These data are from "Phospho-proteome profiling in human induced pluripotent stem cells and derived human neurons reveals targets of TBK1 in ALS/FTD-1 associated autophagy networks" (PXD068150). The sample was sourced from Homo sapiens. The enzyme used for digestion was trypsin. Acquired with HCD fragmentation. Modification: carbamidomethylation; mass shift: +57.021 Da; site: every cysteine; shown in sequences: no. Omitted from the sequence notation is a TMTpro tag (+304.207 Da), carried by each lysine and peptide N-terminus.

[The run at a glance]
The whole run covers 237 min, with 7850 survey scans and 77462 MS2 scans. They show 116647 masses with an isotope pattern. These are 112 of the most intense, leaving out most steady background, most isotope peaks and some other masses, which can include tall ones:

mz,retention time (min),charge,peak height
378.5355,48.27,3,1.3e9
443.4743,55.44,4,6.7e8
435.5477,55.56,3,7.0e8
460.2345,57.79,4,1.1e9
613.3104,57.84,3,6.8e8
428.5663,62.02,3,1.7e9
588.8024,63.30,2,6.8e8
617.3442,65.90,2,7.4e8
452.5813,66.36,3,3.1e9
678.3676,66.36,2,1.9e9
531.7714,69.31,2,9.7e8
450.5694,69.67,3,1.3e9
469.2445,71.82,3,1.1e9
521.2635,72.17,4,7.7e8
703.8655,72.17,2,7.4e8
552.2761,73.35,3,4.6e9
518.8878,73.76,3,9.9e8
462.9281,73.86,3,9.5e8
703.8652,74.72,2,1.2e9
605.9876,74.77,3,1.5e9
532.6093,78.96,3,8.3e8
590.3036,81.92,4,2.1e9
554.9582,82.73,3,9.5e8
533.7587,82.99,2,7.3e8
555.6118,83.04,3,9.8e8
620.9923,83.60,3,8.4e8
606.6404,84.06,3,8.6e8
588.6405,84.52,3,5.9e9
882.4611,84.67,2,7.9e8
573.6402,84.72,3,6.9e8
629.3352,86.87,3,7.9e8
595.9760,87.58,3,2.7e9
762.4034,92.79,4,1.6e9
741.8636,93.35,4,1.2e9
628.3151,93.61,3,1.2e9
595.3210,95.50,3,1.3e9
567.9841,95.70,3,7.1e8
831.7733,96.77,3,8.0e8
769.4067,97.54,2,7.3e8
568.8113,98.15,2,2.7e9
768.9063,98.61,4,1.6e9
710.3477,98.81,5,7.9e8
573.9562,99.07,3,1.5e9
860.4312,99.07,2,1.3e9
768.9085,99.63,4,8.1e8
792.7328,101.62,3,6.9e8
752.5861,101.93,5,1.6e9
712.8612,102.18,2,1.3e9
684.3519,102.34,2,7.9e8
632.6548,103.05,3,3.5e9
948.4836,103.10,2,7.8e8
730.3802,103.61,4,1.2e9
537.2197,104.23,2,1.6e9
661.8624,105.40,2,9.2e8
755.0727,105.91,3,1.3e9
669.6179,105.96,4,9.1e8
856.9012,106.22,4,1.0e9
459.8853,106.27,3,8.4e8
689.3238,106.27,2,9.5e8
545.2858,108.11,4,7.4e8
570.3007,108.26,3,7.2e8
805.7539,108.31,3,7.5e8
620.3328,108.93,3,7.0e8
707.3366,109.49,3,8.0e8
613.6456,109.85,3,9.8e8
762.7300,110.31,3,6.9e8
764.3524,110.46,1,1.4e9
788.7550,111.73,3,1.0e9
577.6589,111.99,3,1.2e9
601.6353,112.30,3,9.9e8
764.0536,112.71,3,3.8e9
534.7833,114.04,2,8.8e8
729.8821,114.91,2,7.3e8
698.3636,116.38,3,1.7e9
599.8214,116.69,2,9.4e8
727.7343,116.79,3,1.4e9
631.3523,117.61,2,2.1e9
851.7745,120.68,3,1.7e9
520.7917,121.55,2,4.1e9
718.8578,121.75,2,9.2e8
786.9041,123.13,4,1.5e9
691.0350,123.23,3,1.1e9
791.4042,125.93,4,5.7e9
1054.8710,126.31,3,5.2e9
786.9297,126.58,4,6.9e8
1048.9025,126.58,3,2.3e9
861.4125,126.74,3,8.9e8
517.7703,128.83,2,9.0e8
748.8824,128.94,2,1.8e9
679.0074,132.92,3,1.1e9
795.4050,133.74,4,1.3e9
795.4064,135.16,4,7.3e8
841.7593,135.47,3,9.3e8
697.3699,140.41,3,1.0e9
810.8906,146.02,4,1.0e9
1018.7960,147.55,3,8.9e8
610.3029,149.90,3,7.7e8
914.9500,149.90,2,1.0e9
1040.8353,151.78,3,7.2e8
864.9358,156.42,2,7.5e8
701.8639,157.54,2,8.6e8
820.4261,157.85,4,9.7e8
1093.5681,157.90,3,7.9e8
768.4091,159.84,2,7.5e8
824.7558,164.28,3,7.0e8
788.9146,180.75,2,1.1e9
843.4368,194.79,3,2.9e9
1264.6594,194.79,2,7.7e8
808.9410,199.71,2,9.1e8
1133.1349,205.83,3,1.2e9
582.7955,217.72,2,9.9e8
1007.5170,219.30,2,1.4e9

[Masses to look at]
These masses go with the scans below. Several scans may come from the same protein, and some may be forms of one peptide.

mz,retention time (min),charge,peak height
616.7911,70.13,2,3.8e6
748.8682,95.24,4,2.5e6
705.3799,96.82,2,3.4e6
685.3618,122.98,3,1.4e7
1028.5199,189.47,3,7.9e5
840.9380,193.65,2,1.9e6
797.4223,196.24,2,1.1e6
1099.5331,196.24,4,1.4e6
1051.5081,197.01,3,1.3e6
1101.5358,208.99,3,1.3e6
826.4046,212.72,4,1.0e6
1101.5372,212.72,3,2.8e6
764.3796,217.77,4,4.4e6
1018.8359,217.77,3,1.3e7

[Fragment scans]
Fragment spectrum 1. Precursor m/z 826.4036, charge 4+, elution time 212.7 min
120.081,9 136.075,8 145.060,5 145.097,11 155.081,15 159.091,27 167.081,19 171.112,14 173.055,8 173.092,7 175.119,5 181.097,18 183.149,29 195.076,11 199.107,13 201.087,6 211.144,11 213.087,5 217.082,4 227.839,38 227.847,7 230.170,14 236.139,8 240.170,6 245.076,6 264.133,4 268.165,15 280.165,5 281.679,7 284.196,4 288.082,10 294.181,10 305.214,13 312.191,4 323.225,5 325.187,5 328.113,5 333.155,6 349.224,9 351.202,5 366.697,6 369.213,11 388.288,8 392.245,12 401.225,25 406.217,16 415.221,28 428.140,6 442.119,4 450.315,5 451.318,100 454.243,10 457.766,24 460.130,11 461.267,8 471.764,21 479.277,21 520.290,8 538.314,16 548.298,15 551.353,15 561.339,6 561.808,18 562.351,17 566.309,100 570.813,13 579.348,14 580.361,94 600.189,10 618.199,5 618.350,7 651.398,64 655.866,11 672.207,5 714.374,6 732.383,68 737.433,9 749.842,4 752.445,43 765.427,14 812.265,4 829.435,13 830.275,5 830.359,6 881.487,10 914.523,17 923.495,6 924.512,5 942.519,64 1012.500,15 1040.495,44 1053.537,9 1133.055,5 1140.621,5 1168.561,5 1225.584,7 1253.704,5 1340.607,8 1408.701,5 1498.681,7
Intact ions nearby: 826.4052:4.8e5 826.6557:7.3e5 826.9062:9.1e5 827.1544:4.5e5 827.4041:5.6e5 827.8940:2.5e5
Interpreted peaks:
internal N(deam)G-CO: 145.06
internal TA-CO: 145.10
internal GP: 155.08
W immonium: 159.09
internal LG: 171.11
internal N(deam)G: 173.06
internal TA: 173.09
internal PT-H2O: 181.10
internal PL-CO: 183.15
internal PT: 199.11
internal AE: 201.09
internal PL: 211.14
internal TN(deam): 217.08
internal DE: 245.08
internal LGP: 268.17
y2-H2O^2+: 281.68
internal N(deam)GD: 288.08
internal LPT-H2O: 294.18
cleaved tag: 305.21
internal LPT: 312.19
internal PTLG: 369.21
b1: 392.25
y1: 451.32
internal GPLW: 454.24
b2-H2O: 461.27
b2: 479.28
a3: 538.31
b3-H2O: 548.30
y2-H2O: 562.35
b3: 566.31
internal PLPTLG: 579.35
y2: 580.36
y3: 651.40
b5-H3PO4: 732.38
y12^2+: 749.84
y4: 752.45
b6-H3PO4: 829.44
b5: 830.36
y5: 881.49
b7-H3PO4: 942.52
a7: 1012.50
b7: 1040.50
y7: 1053.54
b9-H3PO4: 1140.62
y8: 1168.56
y9: 1225.58
b10-H3PO4: 1253.70
y10: 1340.61
b11: 1408.70
y12: 1498.68
Peptide matches:
#1 SSSPS(ph)PLPTLGPLWGTN(deam)GDGDETAEK [90%]
Source protein: GRB10-interacting GYF protein 1 (GIGYF1, O75420)

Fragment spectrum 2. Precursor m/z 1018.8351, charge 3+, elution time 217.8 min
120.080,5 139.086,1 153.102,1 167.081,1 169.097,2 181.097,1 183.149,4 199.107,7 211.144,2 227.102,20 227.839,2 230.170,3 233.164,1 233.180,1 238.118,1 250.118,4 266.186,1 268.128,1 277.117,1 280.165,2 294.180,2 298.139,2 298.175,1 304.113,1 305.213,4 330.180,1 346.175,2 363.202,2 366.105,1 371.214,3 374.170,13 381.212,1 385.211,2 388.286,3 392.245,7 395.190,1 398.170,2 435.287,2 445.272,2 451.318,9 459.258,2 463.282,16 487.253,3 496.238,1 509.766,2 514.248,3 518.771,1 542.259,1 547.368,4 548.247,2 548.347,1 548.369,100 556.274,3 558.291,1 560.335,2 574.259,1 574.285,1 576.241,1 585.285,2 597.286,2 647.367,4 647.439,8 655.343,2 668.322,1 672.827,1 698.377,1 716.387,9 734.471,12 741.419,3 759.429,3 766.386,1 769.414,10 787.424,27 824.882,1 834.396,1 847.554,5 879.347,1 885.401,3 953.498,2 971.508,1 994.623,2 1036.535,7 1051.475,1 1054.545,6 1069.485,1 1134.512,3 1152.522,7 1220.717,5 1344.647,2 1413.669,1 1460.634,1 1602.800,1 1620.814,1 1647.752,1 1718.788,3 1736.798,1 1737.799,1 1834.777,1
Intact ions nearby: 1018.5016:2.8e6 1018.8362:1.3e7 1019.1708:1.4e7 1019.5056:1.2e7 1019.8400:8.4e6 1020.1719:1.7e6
Interpreted peaks:
F immonium: 120.08
internal AP: 169.10
internal PL-CO: 183.15
internal PE-CO: 199.11
internal PL: 211.14
internal PE: 227.10
internal EF: 277.12
internal PLS-H2O: 280.17
internal APE: 298.14
internal PLS: 298.18
internal STD: 304.11
cleaved tag: 305.21
internal PST(ph): 366.11
internal PEF: 374.17
b1: 392.25
a2: 435.29
b2-H2O: 445.27
y1: 451.32
b2: 463.28
internal PEFL: 487.25
internal PLSTD: 514.25
y2: 548.37
b3: 560.34
internal PEFLS: 574.29
internal PST(ph)PL: 576.24
internal PLSTDA: 585.29
b4: 647.37
y3: 647.44
b5-H3PO4: 716.39
y4: 734.47
b6-H3PO4: 787.42
y5: 847.55
b6: 885.40
b8-H3PO4: 971.51
y6: 994.62
b8-H2O: 1051.48
b8: 1069.49
b9-H3PO4: 1152.52
y8: 1220.72
b11: 1460.63
b15-H3PO4: 1736.80
b15-H3PO4 13C: 1737.80
b15: 1834.78
Peptide matches:
#1 SAPSS(ph)APST(ph)PLSTDAPEFLSVPK [90%]
Source protein: Cytoplasmic phosphatidylinositol transfer protein 1 (PITPNC1, Q9UKF7)

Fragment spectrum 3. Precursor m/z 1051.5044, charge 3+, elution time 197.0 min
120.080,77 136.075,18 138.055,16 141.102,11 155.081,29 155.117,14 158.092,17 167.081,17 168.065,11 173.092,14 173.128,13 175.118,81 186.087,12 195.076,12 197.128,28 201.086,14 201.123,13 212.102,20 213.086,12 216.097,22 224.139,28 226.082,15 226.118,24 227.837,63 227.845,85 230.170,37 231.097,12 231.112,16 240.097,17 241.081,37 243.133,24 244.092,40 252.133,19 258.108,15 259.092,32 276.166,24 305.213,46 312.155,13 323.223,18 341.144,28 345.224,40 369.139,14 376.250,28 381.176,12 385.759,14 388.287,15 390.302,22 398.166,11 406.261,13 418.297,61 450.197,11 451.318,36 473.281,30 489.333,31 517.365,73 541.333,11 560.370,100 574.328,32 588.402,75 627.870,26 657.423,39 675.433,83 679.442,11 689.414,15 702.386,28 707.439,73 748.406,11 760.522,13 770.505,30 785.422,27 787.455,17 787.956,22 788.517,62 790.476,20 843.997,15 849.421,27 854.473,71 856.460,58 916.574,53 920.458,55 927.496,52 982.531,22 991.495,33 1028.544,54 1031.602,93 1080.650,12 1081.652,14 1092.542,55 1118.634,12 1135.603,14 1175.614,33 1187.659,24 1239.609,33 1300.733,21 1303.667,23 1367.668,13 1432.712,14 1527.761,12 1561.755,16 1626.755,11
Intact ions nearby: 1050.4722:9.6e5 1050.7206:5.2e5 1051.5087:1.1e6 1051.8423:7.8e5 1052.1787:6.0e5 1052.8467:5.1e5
Interpreted peaks:
F immonium: 120.08
y1-NH3: 158.09
y1: 175.12
cleaved tag: 305.21
y3: 345.22
a1: 390.30
b1: 418.30
y4: 473.28
b2: 517.37
y5: 574.33
b3: 588.40
b4-H2O: 657.42
b4: 675.43
y6: 702.39
a5: 760.52
b5-H2O: 770.51
y7-CH4SO: 785.42
b5: 788.52
y7: 849.42
y8-CH4SO: 856.46
b6: 916.57
y8: 920.46
y9-CH4SO: 927.50
y9: 991.50
y10-CH4SO: 1028.54
b7: 1031.60
y10: 1092.54
b8: 1118.63
y11-CH4SO: 1175.61
b9-H3PO4: 1187.66
y11: 1239.61
b10-H3PO4: 1300.73
y12-CH4SO: 1303.67
y12: 1367.67
y13-CH4SO: 1432.71
b11: 1527.76
y14-CH4SO: 1561.76
Peptide matches:
#1 LVASLQDSS(ph)LEEEQFTAAM(ox)QTQGLR [95%]
#2 LVASLQDS(ph)SLEEEQFTAAM(ox)QTQGLR [5%]
Too few site-determining ions to place the modification firmly.
Source protein: GRB10-interacting GYF protein 1 (GIGYF1, O75420)

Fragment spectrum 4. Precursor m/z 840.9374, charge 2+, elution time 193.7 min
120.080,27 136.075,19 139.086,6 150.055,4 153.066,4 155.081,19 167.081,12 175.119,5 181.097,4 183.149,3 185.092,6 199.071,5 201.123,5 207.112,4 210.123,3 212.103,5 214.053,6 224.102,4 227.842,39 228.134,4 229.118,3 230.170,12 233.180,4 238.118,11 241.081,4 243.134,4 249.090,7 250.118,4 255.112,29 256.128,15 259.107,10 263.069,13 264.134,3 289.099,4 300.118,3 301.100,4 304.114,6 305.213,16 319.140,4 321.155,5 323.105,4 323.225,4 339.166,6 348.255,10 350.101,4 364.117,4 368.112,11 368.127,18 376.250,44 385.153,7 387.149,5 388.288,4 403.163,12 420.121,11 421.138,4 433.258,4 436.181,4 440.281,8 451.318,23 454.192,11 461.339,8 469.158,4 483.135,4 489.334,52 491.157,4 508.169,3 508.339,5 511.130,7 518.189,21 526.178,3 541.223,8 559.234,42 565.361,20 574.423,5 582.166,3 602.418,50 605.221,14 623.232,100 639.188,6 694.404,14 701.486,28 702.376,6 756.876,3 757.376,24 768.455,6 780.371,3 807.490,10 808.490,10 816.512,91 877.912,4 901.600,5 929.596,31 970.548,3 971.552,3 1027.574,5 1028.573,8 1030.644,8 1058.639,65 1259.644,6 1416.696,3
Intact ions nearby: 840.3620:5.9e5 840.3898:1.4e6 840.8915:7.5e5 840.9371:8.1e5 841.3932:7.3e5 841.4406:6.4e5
Interpreted peaks:
internal PG: 155.08
internal DL-CO: 201.12
internal DL: 229.12
internal PGT-H2O: 238.12
internal LE: 243.13
internal TM(ox): 249.09
internal PGT: 256.13
internal M(ox)D: 263.07
y3-CH4SO: 304.11
cleaved tag: 305.21
a1: 348.26
y3-H2O: 350.10
internal TM(ox)D: 364.12
y3: 368.11
b1: 376.25
internal PGTM(ox): 403.16
internal GTM(ox)D: 421.14
a2: 461.34
y4: 469.16
b2: 489.33
y5-H2O: 508.17
internal PGTM(ox)D: 518.19
y5: 526.18
y6-CH4SO: 559.23
a3: 574.42
b3: 602.42
y6-H2O: 605.22
y6: 623.23
b4: 701.49
b5: 816.51
a6: 901.60
b6: 929.60
a7: 1030.64
b7: 1058.64
Peptide matches:
#1 AILVDLEPGTM(ox)DS [99%]
Source protein: Tubulin beta-2A chain (TUBB2A, Q13885) (or a close relative)

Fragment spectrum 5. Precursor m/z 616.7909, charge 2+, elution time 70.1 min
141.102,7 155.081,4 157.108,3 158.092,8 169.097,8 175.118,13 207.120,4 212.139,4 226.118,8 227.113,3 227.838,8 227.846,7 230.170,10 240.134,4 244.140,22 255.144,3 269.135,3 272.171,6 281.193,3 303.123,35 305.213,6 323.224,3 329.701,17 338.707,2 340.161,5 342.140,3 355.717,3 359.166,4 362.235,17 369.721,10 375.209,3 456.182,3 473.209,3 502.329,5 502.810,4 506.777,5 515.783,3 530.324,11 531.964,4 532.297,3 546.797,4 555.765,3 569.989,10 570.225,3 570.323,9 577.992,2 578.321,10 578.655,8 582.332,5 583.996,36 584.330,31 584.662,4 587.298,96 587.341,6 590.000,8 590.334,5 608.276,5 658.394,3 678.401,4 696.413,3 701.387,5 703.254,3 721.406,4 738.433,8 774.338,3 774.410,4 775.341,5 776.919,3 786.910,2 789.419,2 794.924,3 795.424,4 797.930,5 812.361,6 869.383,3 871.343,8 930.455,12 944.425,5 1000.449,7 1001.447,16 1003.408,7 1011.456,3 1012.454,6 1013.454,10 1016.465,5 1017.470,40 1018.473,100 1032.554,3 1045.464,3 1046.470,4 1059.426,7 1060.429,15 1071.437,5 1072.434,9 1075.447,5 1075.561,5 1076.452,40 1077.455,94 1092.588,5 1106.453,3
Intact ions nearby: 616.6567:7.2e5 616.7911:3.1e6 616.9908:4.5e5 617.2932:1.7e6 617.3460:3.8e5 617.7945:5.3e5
Interpreted peaks: no assignments
Peptide matches: unknown

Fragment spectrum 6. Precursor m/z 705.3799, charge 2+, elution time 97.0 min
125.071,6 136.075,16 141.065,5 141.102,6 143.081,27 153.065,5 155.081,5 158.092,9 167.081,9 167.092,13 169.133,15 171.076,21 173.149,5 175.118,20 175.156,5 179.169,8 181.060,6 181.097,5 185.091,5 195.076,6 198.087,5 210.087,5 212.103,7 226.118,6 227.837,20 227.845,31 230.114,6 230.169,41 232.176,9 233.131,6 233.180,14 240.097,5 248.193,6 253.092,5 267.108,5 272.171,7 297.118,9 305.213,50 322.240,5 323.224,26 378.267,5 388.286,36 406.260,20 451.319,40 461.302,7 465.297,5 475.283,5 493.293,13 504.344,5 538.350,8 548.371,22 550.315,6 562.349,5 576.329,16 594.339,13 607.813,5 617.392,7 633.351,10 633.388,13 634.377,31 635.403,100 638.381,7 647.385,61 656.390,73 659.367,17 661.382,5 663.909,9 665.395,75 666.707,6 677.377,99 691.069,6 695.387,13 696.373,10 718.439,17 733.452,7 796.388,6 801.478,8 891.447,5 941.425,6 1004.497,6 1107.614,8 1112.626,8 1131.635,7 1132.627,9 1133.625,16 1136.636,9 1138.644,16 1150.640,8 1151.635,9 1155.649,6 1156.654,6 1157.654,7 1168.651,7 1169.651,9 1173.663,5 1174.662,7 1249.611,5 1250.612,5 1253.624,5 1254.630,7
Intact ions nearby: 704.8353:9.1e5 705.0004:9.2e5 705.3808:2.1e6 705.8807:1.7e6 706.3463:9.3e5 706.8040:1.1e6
Interpreted peaks:
cleaved tag: 305.21
a1: 378.27
b1: 406.26
y1: 451.32
a2: 465.30
b2-H2O: 475.28
b2: 493.29
y2: 538.35
b3-H2O: 576.33
b3: 594.34
y3-H2O: 617.39
y3: 635.40
p-H3PO4^2+: 656.39
b4-H3PO4: 677.38
p-H2O^2+: 696.37
y4-H3PO4: 718.44
b6-H2O: 941.43
y6: 1004.50
Peptide matches:
#1 TSTT(ph)PSK [98%]
Source protein: Peregrin (BRPF1, P55201)

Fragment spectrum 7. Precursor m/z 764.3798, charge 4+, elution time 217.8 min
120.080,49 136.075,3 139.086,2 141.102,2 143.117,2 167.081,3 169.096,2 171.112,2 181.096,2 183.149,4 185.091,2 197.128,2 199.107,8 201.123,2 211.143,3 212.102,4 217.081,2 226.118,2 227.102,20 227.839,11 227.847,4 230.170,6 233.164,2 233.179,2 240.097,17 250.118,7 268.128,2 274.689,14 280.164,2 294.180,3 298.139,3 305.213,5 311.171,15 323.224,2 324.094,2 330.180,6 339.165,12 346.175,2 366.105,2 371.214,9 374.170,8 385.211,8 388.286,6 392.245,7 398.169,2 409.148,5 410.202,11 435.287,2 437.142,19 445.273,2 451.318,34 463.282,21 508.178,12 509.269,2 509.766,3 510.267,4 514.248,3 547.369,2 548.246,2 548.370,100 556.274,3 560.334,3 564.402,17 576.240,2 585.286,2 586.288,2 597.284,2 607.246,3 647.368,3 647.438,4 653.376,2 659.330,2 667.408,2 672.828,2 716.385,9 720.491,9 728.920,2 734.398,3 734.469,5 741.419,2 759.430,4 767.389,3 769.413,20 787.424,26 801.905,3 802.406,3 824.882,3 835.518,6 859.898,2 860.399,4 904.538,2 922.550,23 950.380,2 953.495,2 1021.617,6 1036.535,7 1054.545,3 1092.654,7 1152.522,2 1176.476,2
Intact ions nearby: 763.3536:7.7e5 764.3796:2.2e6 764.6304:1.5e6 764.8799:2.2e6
Interpreted peaks:
F immonium: 120.08
internal AP-CO: 141.10
internal PS-H2O: 167.08
internal AP: 169.10
internal PL-CO: 183.15
internal PS: 185.09
internal VP: 197.13
internal PE-CO: 199.11
internal LS: 201.12
internal PL: 211.14
internal TD: 217.08
internal PE: 227.10
y2^2+: 274.69
internal APE: 298.14
cleaved tag: 305.21
internal PEF: 374.17
b1: 392.25
a2: 435.29
b2-H2O: 445.27
y1: 451.32
b2: 463.28
internal PLSTD: 514.25
y2: 548.37
b3: 560.33
internal PLSTDA: 585.29
b4: 647.37
y3: 647.44
b5-H2O: 716.39
b5: 734.40
y4: 734.47
b6-H2O: 787.42
b9-H3PO4: 1152.52
Peptide matches:
#1 SAPSSAPS(ph)T(ph)PLSTDAPEFLSVPK [35%]
#2 SAPSS(ph)APST(ph)PLSTDAPEFLSVPK [20%]
#3 SAPSSAPST(ph)PLS(ph)TDAPEFLSVPK [10%]
#4 SAPSS(ph)APS(ph)TPLSTDAPEFLSVPK [5%]
Too few site-determining ions to place the modification firmly.
Source protein: Cytoplasmic phosphatidylinositol transfer protein 1 (PITPNC1, Q9UKF7), if the peptide is right

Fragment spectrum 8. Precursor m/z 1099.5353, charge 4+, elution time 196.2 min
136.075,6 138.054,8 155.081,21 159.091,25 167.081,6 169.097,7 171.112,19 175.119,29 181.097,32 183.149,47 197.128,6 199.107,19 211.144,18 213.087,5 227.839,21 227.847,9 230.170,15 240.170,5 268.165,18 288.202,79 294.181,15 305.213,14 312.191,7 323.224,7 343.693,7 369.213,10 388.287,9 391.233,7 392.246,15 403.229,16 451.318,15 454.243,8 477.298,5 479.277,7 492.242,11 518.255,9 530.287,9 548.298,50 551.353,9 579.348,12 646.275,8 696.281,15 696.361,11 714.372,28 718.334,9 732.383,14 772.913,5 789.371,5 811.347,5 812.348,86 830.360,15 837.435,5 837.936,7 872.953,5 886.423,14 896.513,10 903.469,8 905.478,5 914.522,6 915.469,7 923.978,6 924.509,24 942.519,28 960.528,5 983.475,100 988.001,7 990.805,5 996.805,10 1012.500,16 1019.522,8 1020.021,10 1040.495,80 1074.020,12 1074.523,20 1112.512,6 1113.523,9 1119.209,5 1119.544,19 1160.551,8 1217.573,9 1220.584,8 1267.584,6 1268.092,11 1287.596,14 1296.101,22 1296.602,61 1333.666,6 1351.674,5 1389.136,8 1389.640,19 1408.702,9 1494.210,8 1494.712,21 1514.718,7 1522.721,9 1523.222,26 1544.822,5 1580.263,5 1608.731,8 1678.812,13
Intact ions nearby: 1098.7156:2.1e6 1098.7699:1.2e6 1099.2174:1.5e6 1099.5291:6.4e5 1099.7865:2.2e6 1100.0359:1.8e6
Relative to scan 1, this peptide measures about 1092.53 Da heavier. Shared peaks include scan 1's b1, b2, b5, b7 and b11. Moved by the same mass, divided by the ion's charge: scan 1's y12^2+ to 1296.10 (y22^2+ here).
Interpreted peaks:
internal GP: 155.08
W immonium: 159.09
internal PA: 169.10
internal LG: 171.11
y1: 175.12
internal PT-H2O: 181.10
internal PL-CO: 183.15
internal PT: 199.11
internal PL: 211.14
internal LGP: 268.17
y2: 288.20
internal LPT-H2O: 294.18
cleaved tag: 305.21
internal LPT: 312.19
internal PTLG: 369.21
b1: 392.25
y3: 403.23
internal GPLW: 454.24
b2: 479.28
y9^2+: 492.24
y4: 518.26
b3-H3PO4: 548.30
internal PLPTLG: 579.35
b3: 646.28
y6: 718.33
b5-H3PO4: 732.38
y11^2+: 772.91
y7: 789.37
b5-H2O: 812.35
b5: 830.36
y12^2+: 837.44
y12^2+ 13C: 837.94
y13^2+: 872.95
y8: 886.42
b7-H3PO4: 942.52
y9: 983.48
y15^2+: 988.00
a7: 1012.50
b7: 1040.50
y17^2+: 1074.02
y17^2+ 13C: 1074.52
y10: 1112.51
y29^3+: 1119.21
b8-H2O: 1119.54
b9-H2O: 1220.58
y21^2+: 1267.58
y21^2+ 13C: 1268.09
y22-NH3^2+: 1287.60
y22^2+: 1296.10
y22^2+ 13C: 1296.60
b10-H2O: 1333.67
b10: 1351.67
y23^2+: 1389.14
y23^2+ 13C: 1389.64
b11: 1408.70
y25^2+: 1494.21
y25^2+ 13C: 1494.71
y26^2+: 1522.72
y26^2+ 13C: 1523.22
y11: 1544.82
Peptide matches:
#1 SSS(ph)PSPLPTLGPLWGTNGDGDETAEKEPPAAEDDIR [95%]
Source protein: GRB10-interacting GYF protein 1 (GIGYF1, O75420)

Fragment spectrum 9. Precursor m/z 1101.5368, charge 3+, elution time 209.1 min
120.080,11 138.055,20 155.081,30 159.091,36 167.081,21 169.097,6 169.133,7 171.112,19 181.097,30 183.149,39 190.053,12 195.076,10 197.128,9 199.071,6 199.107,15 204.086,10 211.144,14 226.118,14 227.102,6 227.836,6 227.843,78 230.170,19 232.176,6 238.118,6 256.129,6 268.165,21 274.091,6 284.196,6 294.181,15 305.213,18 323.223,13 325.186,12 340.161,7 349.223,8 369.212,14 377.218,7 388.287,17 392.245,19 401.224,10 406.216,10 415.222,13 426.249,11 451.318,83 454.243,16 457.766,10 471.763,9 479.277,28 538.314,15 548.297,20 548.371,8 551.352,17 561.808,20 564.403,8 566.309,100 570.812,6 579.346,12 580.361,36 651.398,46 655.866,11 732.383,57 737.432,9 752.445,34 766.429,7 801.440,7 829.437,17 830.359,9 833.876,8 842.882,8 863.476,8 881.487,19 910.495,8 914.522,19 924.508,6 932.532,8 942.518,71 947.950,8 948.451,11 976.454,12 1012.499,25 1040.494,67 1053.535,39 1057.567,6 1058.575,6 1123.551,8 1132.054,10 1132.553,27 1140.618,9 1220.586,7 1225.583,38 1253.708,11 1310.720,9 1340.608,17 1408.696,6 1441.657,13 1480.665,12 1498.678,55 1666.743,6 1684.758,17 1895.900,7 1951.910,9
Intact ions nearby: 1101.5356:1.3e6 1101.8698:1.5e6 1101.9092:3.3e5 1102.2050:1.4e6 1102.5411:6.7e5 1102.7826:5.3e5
Same neutral mass as scan 1, at another charge, but 4 min earlier. The peaks in common include scan 1's y2, y3, y4, y5, y7, y9, y10 and y12.
Interpreted peaks:
internal GP: 155.08
W immonium: 159.09
internal LG: 171.11
internal PT-H2O: 181.10
internal PL-CO: 183.15
internal PT: 199.11
internal PL: 211.14
internal LGP: 268.17
cleaved tag: 305.21
internal PTLG: 369.21
b1: 392.25
y1: 451.32
internal GPLW: 454.24
b2: 479.28
a3: 538.31
b3-H2O: 548.30
b3: 566.31
internal PLPTLG: 579.35
y2: 580.36
y3: 651.40
b5-H3PO4: 732.38
y4: 752.45
b6-H3PO4: 829.44
b5: 830.36
y13-H2O^2+: 833.88
y13^2+: 842.88
y5-H2O: 863.48
y5: 881.49
b7-H3PO4: 942.52
y15^2+: 947.95
y15^2+ 13C: 948.45
y16^2+: 976.45
a7: 1012.50
b7: 1040.49
y7: 1053.54
y19^2+: 1132.05
y19^2+ 13C: 1132.55
b9-H3PO4: 1140.62
b9-H2O: 1220.59
y9: 1225.58
b10-H3PO4: 1253.71
b11-H3PO4: 1310.72
y10: 1340.61
b11: 1408.70
y11: 1441.66
y12-H2O: 1480.67
y12: 1498.68
y13-H2O: 1666.74
y13: 1684.76
y16: 1951.91
Peptide matches:
#1 SSSPS(ph)PLPTLGPLWGTN(deam)GDGDETAEK [90%]
Source protein: GRB10-interacting GYF protein 1 (GIGYF1, O75420)

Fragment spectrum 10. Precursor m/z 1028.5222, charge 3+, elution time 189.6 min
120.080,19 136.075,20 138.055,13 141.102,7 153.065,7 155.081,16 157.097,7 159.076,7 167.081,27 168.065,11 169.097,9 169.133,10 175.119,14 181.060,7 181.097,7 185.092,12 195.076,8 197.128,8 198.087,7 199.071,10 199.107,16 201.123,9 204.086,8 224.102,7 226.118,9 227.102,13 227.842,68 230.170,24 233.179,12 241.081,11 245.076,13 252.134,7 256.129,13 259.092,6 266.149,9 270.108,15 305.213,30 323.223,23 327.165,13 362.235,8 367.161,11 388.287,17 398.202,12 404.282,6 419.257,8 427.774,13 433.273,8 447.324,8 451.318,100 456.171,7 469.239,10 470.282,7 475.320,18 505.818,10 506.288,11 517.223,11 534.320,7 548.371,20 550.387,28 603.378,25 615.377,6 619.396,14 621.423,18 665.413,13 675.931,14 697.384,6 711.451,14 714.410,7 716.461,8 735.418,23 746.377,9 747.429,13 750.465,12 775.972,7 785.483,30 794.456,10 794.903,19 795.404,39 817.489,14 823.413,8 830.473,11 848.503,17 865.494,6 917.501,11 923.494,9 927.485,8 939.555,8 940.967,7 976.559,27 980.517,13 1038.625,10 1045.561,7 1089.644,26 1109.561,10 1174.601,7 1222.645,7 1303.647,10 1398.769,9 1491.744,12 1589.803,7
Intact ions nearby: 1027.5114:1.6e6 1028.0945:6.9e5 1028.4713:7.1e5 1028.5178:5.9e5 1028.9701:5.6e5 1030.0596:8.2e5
Interpreted peaks:
internal AGP: 226.12
internal GPP: 252.13
internal PGD: 270.11
cleaved tag: 305.21
b1: 362.24
internal PPGD: 367.16
internal PGVGS: 398.20
a2: 447.32
y1: 451.32
b2: 475.32
b3: 603.38
y3: 621.42
b4: 716.46
y11^2+: 746.38
y4: 750.47
b5-H3PO4: 785.48
y12^2+: 794.90
y13^2+: 823.41
y5: 865.49
b7-H3PO4: 939.56
b6: 980.52
b8-H3PO4: 1038.63
y7: 1109.56
y8: 1222.65
y11: 1491.74
Peptide matches:
#1 GIQLS(ph)PGVGSSAGPPGDLEDDEGLK [99%]
Source protein: GRB10-interacting GYF protein 1 (GIGYF1, O75420)

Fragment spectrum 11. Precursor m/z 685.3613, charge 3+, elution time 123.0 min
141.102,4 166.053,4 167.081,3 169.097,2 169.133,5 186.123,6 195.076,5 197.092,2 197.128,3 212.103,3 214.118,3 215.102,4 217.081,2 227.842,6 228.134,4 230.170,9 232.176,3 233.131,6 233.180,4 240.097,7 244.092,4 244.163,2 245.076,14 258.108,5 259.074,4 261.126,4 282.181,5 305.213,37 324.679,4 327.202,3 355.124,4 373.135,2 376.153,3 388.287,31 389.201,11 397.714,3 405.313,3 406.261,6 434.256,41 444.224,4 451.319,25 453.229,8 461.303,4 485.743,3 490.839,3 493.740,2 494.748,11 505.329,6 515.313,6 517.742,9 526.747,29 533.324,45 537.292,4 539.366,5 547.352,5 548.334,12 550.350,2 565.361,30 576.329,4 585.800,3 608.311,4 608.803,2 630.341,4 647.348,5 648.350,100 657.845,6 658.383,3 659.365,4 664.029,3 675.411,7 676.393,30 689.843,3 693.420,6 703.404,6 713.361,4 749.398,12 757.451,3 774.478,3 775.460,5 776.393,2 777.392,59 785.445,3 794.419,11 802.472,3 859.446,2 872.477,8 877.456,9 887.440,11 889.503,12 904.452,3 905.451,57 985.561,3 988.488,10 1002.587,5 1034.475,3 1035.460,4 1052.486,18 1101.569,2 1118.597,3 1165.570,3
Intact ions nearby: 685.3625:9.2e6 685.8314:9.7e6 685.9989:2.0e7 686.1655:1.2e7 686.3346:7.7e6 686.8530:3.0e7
Interpreted peaks:
internal NV-CO: 186.12
internal NV: 214.12
internal VD: 215.10
internal DE-CO: 217.08
internal LN: 228.13
internal M(ox)L-CO: 233.13
internal EQ-H2O: 240.10
internal DE: 245.08
internal EQ: 258.11
internal M(ox)L: 261.13
cleaved tag: 305.21
internal LNV: 327.20
internal DEQ-H2O: 355.12
internal DEQ: 373.14
a1: 406.26
b1: 434.26
y1: 451.32
a2: 505.33
b2-H2O: 515.31
b2: 533.32
y2-H2O: 547.35
y2-NH3: 548.33
y2: 565.36
b3-H2O: 630.34
b3: 648.35
y3-H2O: 658.38
y3-NH3: 659.37
p-CH4SO^3+: 664.03
y3: 676.39
a4: 749.40
y4-H2O: 757.45
y4: 775.46
b4: 777.39
y5-NH3: 872.48
a5: 877.46
b5-H2O: 887.44
y5: 889.50
b5: 905.45
y6-NH3: 985.56
b6-CH4SO: 988.49
y6: 1002.59
b6-H2O: 1034.48
b6-NH3: 1035.46
b6: 1052.49
b7-CH4SO: 1101.57
b7: 1165.57
Peptide matches:
#1 EVDEQM(ox)LNVQ(-nh3)NK [75%]
Source protein: Tubulin beta-2A chain (TUBB2A, Q13885) (or a close relative), if the peptide is right

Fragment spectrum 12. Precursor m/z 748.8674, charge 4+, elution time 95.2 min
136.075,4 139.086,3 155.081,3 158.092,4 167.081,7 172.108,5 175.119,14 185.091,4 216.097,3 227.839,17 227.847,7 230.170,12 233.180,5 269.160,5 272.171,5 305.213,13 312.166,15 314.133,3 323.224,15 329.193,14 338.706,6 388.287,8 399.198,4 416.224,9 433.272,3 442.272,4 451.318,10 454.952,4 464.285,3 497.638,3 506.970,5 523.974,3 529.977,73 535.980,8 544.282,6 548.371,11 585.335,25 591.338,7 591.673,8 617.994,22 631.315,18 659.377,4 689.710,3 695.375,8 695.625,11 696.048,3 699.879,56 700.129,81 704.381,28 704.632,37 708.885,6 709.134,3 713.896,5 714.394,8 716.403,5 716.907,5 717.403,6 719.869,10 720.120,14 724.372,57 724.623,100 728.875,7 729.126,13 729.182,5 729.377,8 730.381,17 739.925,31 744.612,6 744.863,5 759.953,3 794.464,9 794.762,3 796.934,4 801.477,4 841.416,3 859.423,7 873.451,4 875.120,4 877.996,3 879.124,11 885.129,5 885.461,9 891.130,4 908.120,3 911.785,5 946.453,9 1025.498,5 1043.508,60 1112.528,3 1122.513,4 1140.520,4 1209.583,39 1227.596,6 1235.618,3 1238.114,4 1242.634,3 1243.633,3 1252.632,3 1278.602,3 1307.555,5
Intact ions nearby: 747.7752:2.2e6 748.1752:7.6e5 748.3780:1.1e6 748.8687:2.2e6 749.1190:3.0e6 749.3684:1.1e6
Interpreted peaks:
y1-NH3: 158.09
y1: 175.12
cleaved tag: 305.21
y3-NH3: 312.17
internal PSE: 314.13
y3: 329.19
b3^2+: 338.71
y4-NH3: 399.20
y4: 416.22
b1: 433.27
b7^3+: 464.29
b8^3+: 506.97
y5: 544.28
y6: 631.32
b3-NH3: 659.38
p-H3PO4^4+: 724.37
p-H3PO4^4+ 13C: 724.62
y7: 730.38
p-NH3^4+: 744.61
p-NH3^4+ 13C: 744.86
b8^2+: 759.95
b9-H3PO4^2+: 794.46
y8-H2O: 841.42
y8: 859.42
y9: 946.45
y10-H2O: 1025.50
y10: 1043.51
y11-H3PO4: 1112.53
y12-H3PO4: 1209.58
y12: 1307.56
Peptide matches:
#1 QSRPANKQS(ph)PS(ph)PSEVSQSPGR [99%]
Source protein: Peregrin (BRPF1, P55201)

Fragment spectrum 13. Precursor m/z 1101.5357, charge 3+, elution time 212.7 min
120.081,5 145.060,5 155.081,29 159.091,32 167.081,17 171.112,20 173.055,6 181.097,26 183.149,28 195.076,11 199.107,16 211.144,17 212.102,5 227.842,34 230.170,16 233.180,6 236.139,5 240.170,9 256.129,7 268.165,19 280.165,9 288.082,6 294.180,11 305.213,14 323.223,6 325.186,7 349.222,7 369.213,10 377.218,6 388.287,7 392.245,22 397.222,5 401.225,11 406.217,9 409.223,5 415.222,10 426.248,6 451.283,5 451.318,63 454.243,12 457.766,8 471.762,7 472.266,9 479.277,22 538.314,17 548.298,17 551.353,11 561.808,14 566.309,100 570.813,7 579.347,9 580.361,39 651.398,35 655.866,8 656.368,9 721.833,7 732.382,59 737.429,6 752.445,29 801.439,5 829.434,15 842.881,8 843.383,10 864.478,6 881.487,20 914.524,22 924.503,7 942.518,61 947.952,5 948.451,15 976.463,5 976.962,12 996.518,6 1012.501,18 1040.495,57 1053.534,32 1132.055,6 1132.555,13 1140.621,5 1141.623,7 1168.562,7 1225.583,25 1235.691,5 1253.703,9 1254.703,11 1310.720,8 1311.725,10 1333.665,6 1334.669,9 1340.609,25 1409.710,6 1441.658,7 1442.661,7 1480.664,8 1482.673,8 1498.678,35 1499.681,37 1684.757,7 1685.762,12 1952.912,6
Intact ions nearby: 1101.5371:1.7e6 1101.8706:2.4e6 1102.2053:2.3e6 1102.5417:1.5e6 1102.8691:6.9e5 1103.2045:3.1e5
Same neutral mass as scan 1, at another charge and at about the same time. A modification may sit on another residue here, which would move the fragments between the two sites. The peaks in common include that scan's y3, y4, y5, y7, y8, y9, y10 and y12.
Interpreted peaks:
internal N(deam)G-CO: 145.06
internal GP: 155.08
W immonium: 159.09
internal LG: 171.11
internal N(deam)G: 173.06
internal PL-CO: 183.15
internal PL: 211.14
internal LGP: 268.17
internal N(deam)GD: 288.08
cleaved tag: 305.21
b1: 392.25
internal PLW: 397.22
a2: 451.28
y1: 451.32
internal GPLW: 454.24
b2: 479.28
a3: 538.31
b3-H2O: 548.30
b3: 566.31
y2: 580.36
y3: 651.40
b5-H2O: 732.38
y4: 752.45
b6-H2O: 829.43
y13^2+: 842.88
y13^2+ 13C: 843.38
y5: 881.49
b7-H2O: 942.52
y15^2+: 947.95
y16^2+: 976.46
y16^2+ 13C: 976.96
y6: 996.52
y7: 1053.53
b9-H3PO4: 1140.62
b9-H3PO4 13C: 1141.62
y8: 1168.56
y9: 1225.58
b10-H3PO4: 1253.70
b10-H3PO4 13C: 1254.70
b11-H3PO4: 1310.72
b11-H3PO4 13C: 1311.73
b10-H2O: 1333.67
b10-H2O 13C: 1334.67
y10: 1340.61
y11: 1441.66
y11 13C: 1442.66
y12-H2O: 1480.66
y12: 1498.68
y12 13C: 1499.68
y13: 1684.76
y13 13C: 1685.76
Peptide matches:
#1 SSSPSPLPT(ph)LGPLWGTN(deam)GDGDETAEK [75%]
#2 SSSPS(ph)PLPTLGPLWGTNGDGDETAEK as its M+1 isotope [15%]
Source protein: GRB10-interacting GYF protein 1 (GIGYF1, O75420)

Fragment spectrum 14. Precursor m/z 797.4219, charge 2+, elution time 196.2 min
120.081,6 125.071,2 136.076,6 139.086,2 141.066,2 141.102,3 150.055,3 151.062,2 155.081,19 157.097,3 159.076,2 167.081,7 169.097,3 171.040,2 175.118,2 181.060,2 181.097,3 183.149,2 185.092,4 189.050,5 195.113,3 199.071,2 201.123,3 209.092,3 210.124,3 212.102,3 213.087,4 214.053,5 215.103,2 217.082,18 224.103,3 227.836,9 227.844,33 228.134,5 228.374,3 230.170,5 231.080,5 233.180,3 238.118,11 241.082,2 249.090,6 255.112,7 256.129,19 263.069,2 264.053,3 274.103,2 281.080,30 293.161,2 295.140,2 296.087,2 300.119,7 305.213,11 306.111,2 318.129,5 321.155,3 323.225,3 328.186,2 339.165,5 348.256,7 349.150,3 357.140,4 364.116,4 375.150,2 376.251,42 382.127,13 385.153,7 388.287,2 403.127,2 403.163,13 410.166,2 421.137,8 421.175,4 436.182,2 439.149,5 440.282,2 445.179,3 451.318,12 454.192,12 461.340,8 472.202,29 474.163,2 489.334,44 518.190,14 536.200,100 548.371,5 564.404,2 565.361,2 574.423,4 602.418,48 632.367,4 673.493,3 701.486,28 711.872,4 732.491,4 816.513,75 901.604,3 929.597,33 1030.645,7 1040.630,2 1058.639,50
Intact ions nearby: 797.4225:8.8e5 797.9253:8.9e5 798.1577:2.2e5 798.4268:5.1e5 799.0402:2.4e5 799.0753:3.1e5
Relative to scan 4, this peptide measures about 87.03 Da lighter. Recurring here: scan 4's b1, b2, b3, b4, b5, b6 and b7. Shifted by that mass: scan 4's y3 to 281.08 (y2 here), y4 to 382.13 (y3 here), y5 to 439.15 (y4 here), y6 to 536.20 (y5 here).
Interpreted peaks:
internal GT-H2O: 141.07
internal PG: 155.08
internal GT: 159.08
internal VD: 215.10
y2-CH4SO: 217.08
internal TM(ox)-H2O: 231.08
internal PGT-H2O: 238.12
internal TM(ox): 249.09
internal PGT: 256.13
y2-H2O: 263.07
y2: 281.08
cleaved tag: 305.21
internal GTM(ox): 306.11
y3-CH4SO: 318.13
internal LVD: 328.19
a1: 348.26
y3-H2O: 364.12
y4-CH4SO: 375.15
b1: 376.25
y3: 382.13
internal PGTM(ox): 403.16
y4-H2O: 421.14
y4: 439.15
a2: 461.34
y5-CH4SO: 472.20
b2: 489.33
y5-H2O: 518.19
y5: 536.20
a3: 574.42
b3: 602.42
a4: 673.49
b4: 701.49
b5: 816.51
a6: 901.60
b6: 929.60
a7: 1030.65
b7-H2O: 1040.63
b7: 1058.64
Peptide matches:
#1 AILVDLEPGTM(ox)D [99%]
Source protein: Tubulin beta-2A chain (TUBB2A, Q13885) (or a close relative)

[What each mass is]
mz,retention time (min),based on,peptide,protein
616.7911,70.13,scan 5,unknown,-
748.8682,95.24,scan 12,QSRPANKQS(ph)PS(ph)PSEVSQSPGR,BRPF1
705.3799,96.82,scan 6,TSTT(ph)PSK,BRPF1
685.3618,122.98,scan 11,EVDEQM(ox)LNVQ(-nh3)NK (uncertain),"TUBB2A (or a close relative), if the peptide is right"
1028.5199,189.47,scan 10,GIQLS(ph)PGVGSSAGPPGDLEDDEGLK,GIGYF1
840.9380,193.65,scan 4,AILVDLEPGTM(ox)DS,TUBB2A (or a close relative)
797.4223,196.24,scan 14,AILVDLEPGTM(ox)D,TUBB2A (or a close relative)
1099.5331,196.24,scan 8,SSS(ph)PSPLPTLGPLWGTNGDGDETAEKEPPAAEDDIR,GIGYF1
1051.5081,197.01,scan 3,LVASLQDSS(ph)LEEEQFTAAM(ox)QTQGLR (site uncertain),GIGYF1
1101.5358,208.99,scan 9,SSSPS(ph)PLPTLGPLWGTN(deam)GDGDETAEK,GIGYF1
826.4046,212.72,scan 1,SSSPS(ph)PLPTLGPLWGTN(deam)GDGDETAEK,GIGYF1
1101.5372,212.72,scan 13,SSSPSPLPT(ph)LGPLWGTN(deam)GDGDETAEK (modification uncertain),GIGYF1
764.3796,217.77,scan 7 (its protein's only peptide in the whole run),SAPSSAPS(ph)T(ph)PLSTDAPEFLSVPK (only a guess),"PITPNC1, if the peptide is right (rests on one peptide)"
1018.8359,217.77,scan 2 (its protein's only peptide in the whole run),SAPSS(ph)APST(ph)PLSTDAPEFLSVPK,PITPNC1 (rests on one peptide)

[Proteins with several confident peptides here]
- Scans 1, 3, 8, 9, 10 and 13: 4 peptides of GRB10-interacting GYF protein 1 (GIGYF1, O75420). These scans cover residues 366-426 and 435-459 of its 1035 residues.
- Scans 4 and 14: 2 peptides of Tubulin beta-2A chain (TUBB2A, Q13885). These scans cover residues 63-75 of its 445 residues. Each could also come from a close relative. Scan 11 may belong here too.
- Scans 6 and 12: 2 peptides of Peregrin (BRPF1, P55201). These scans cover residues 67-87 and 1016-1022 of its 1214 residues.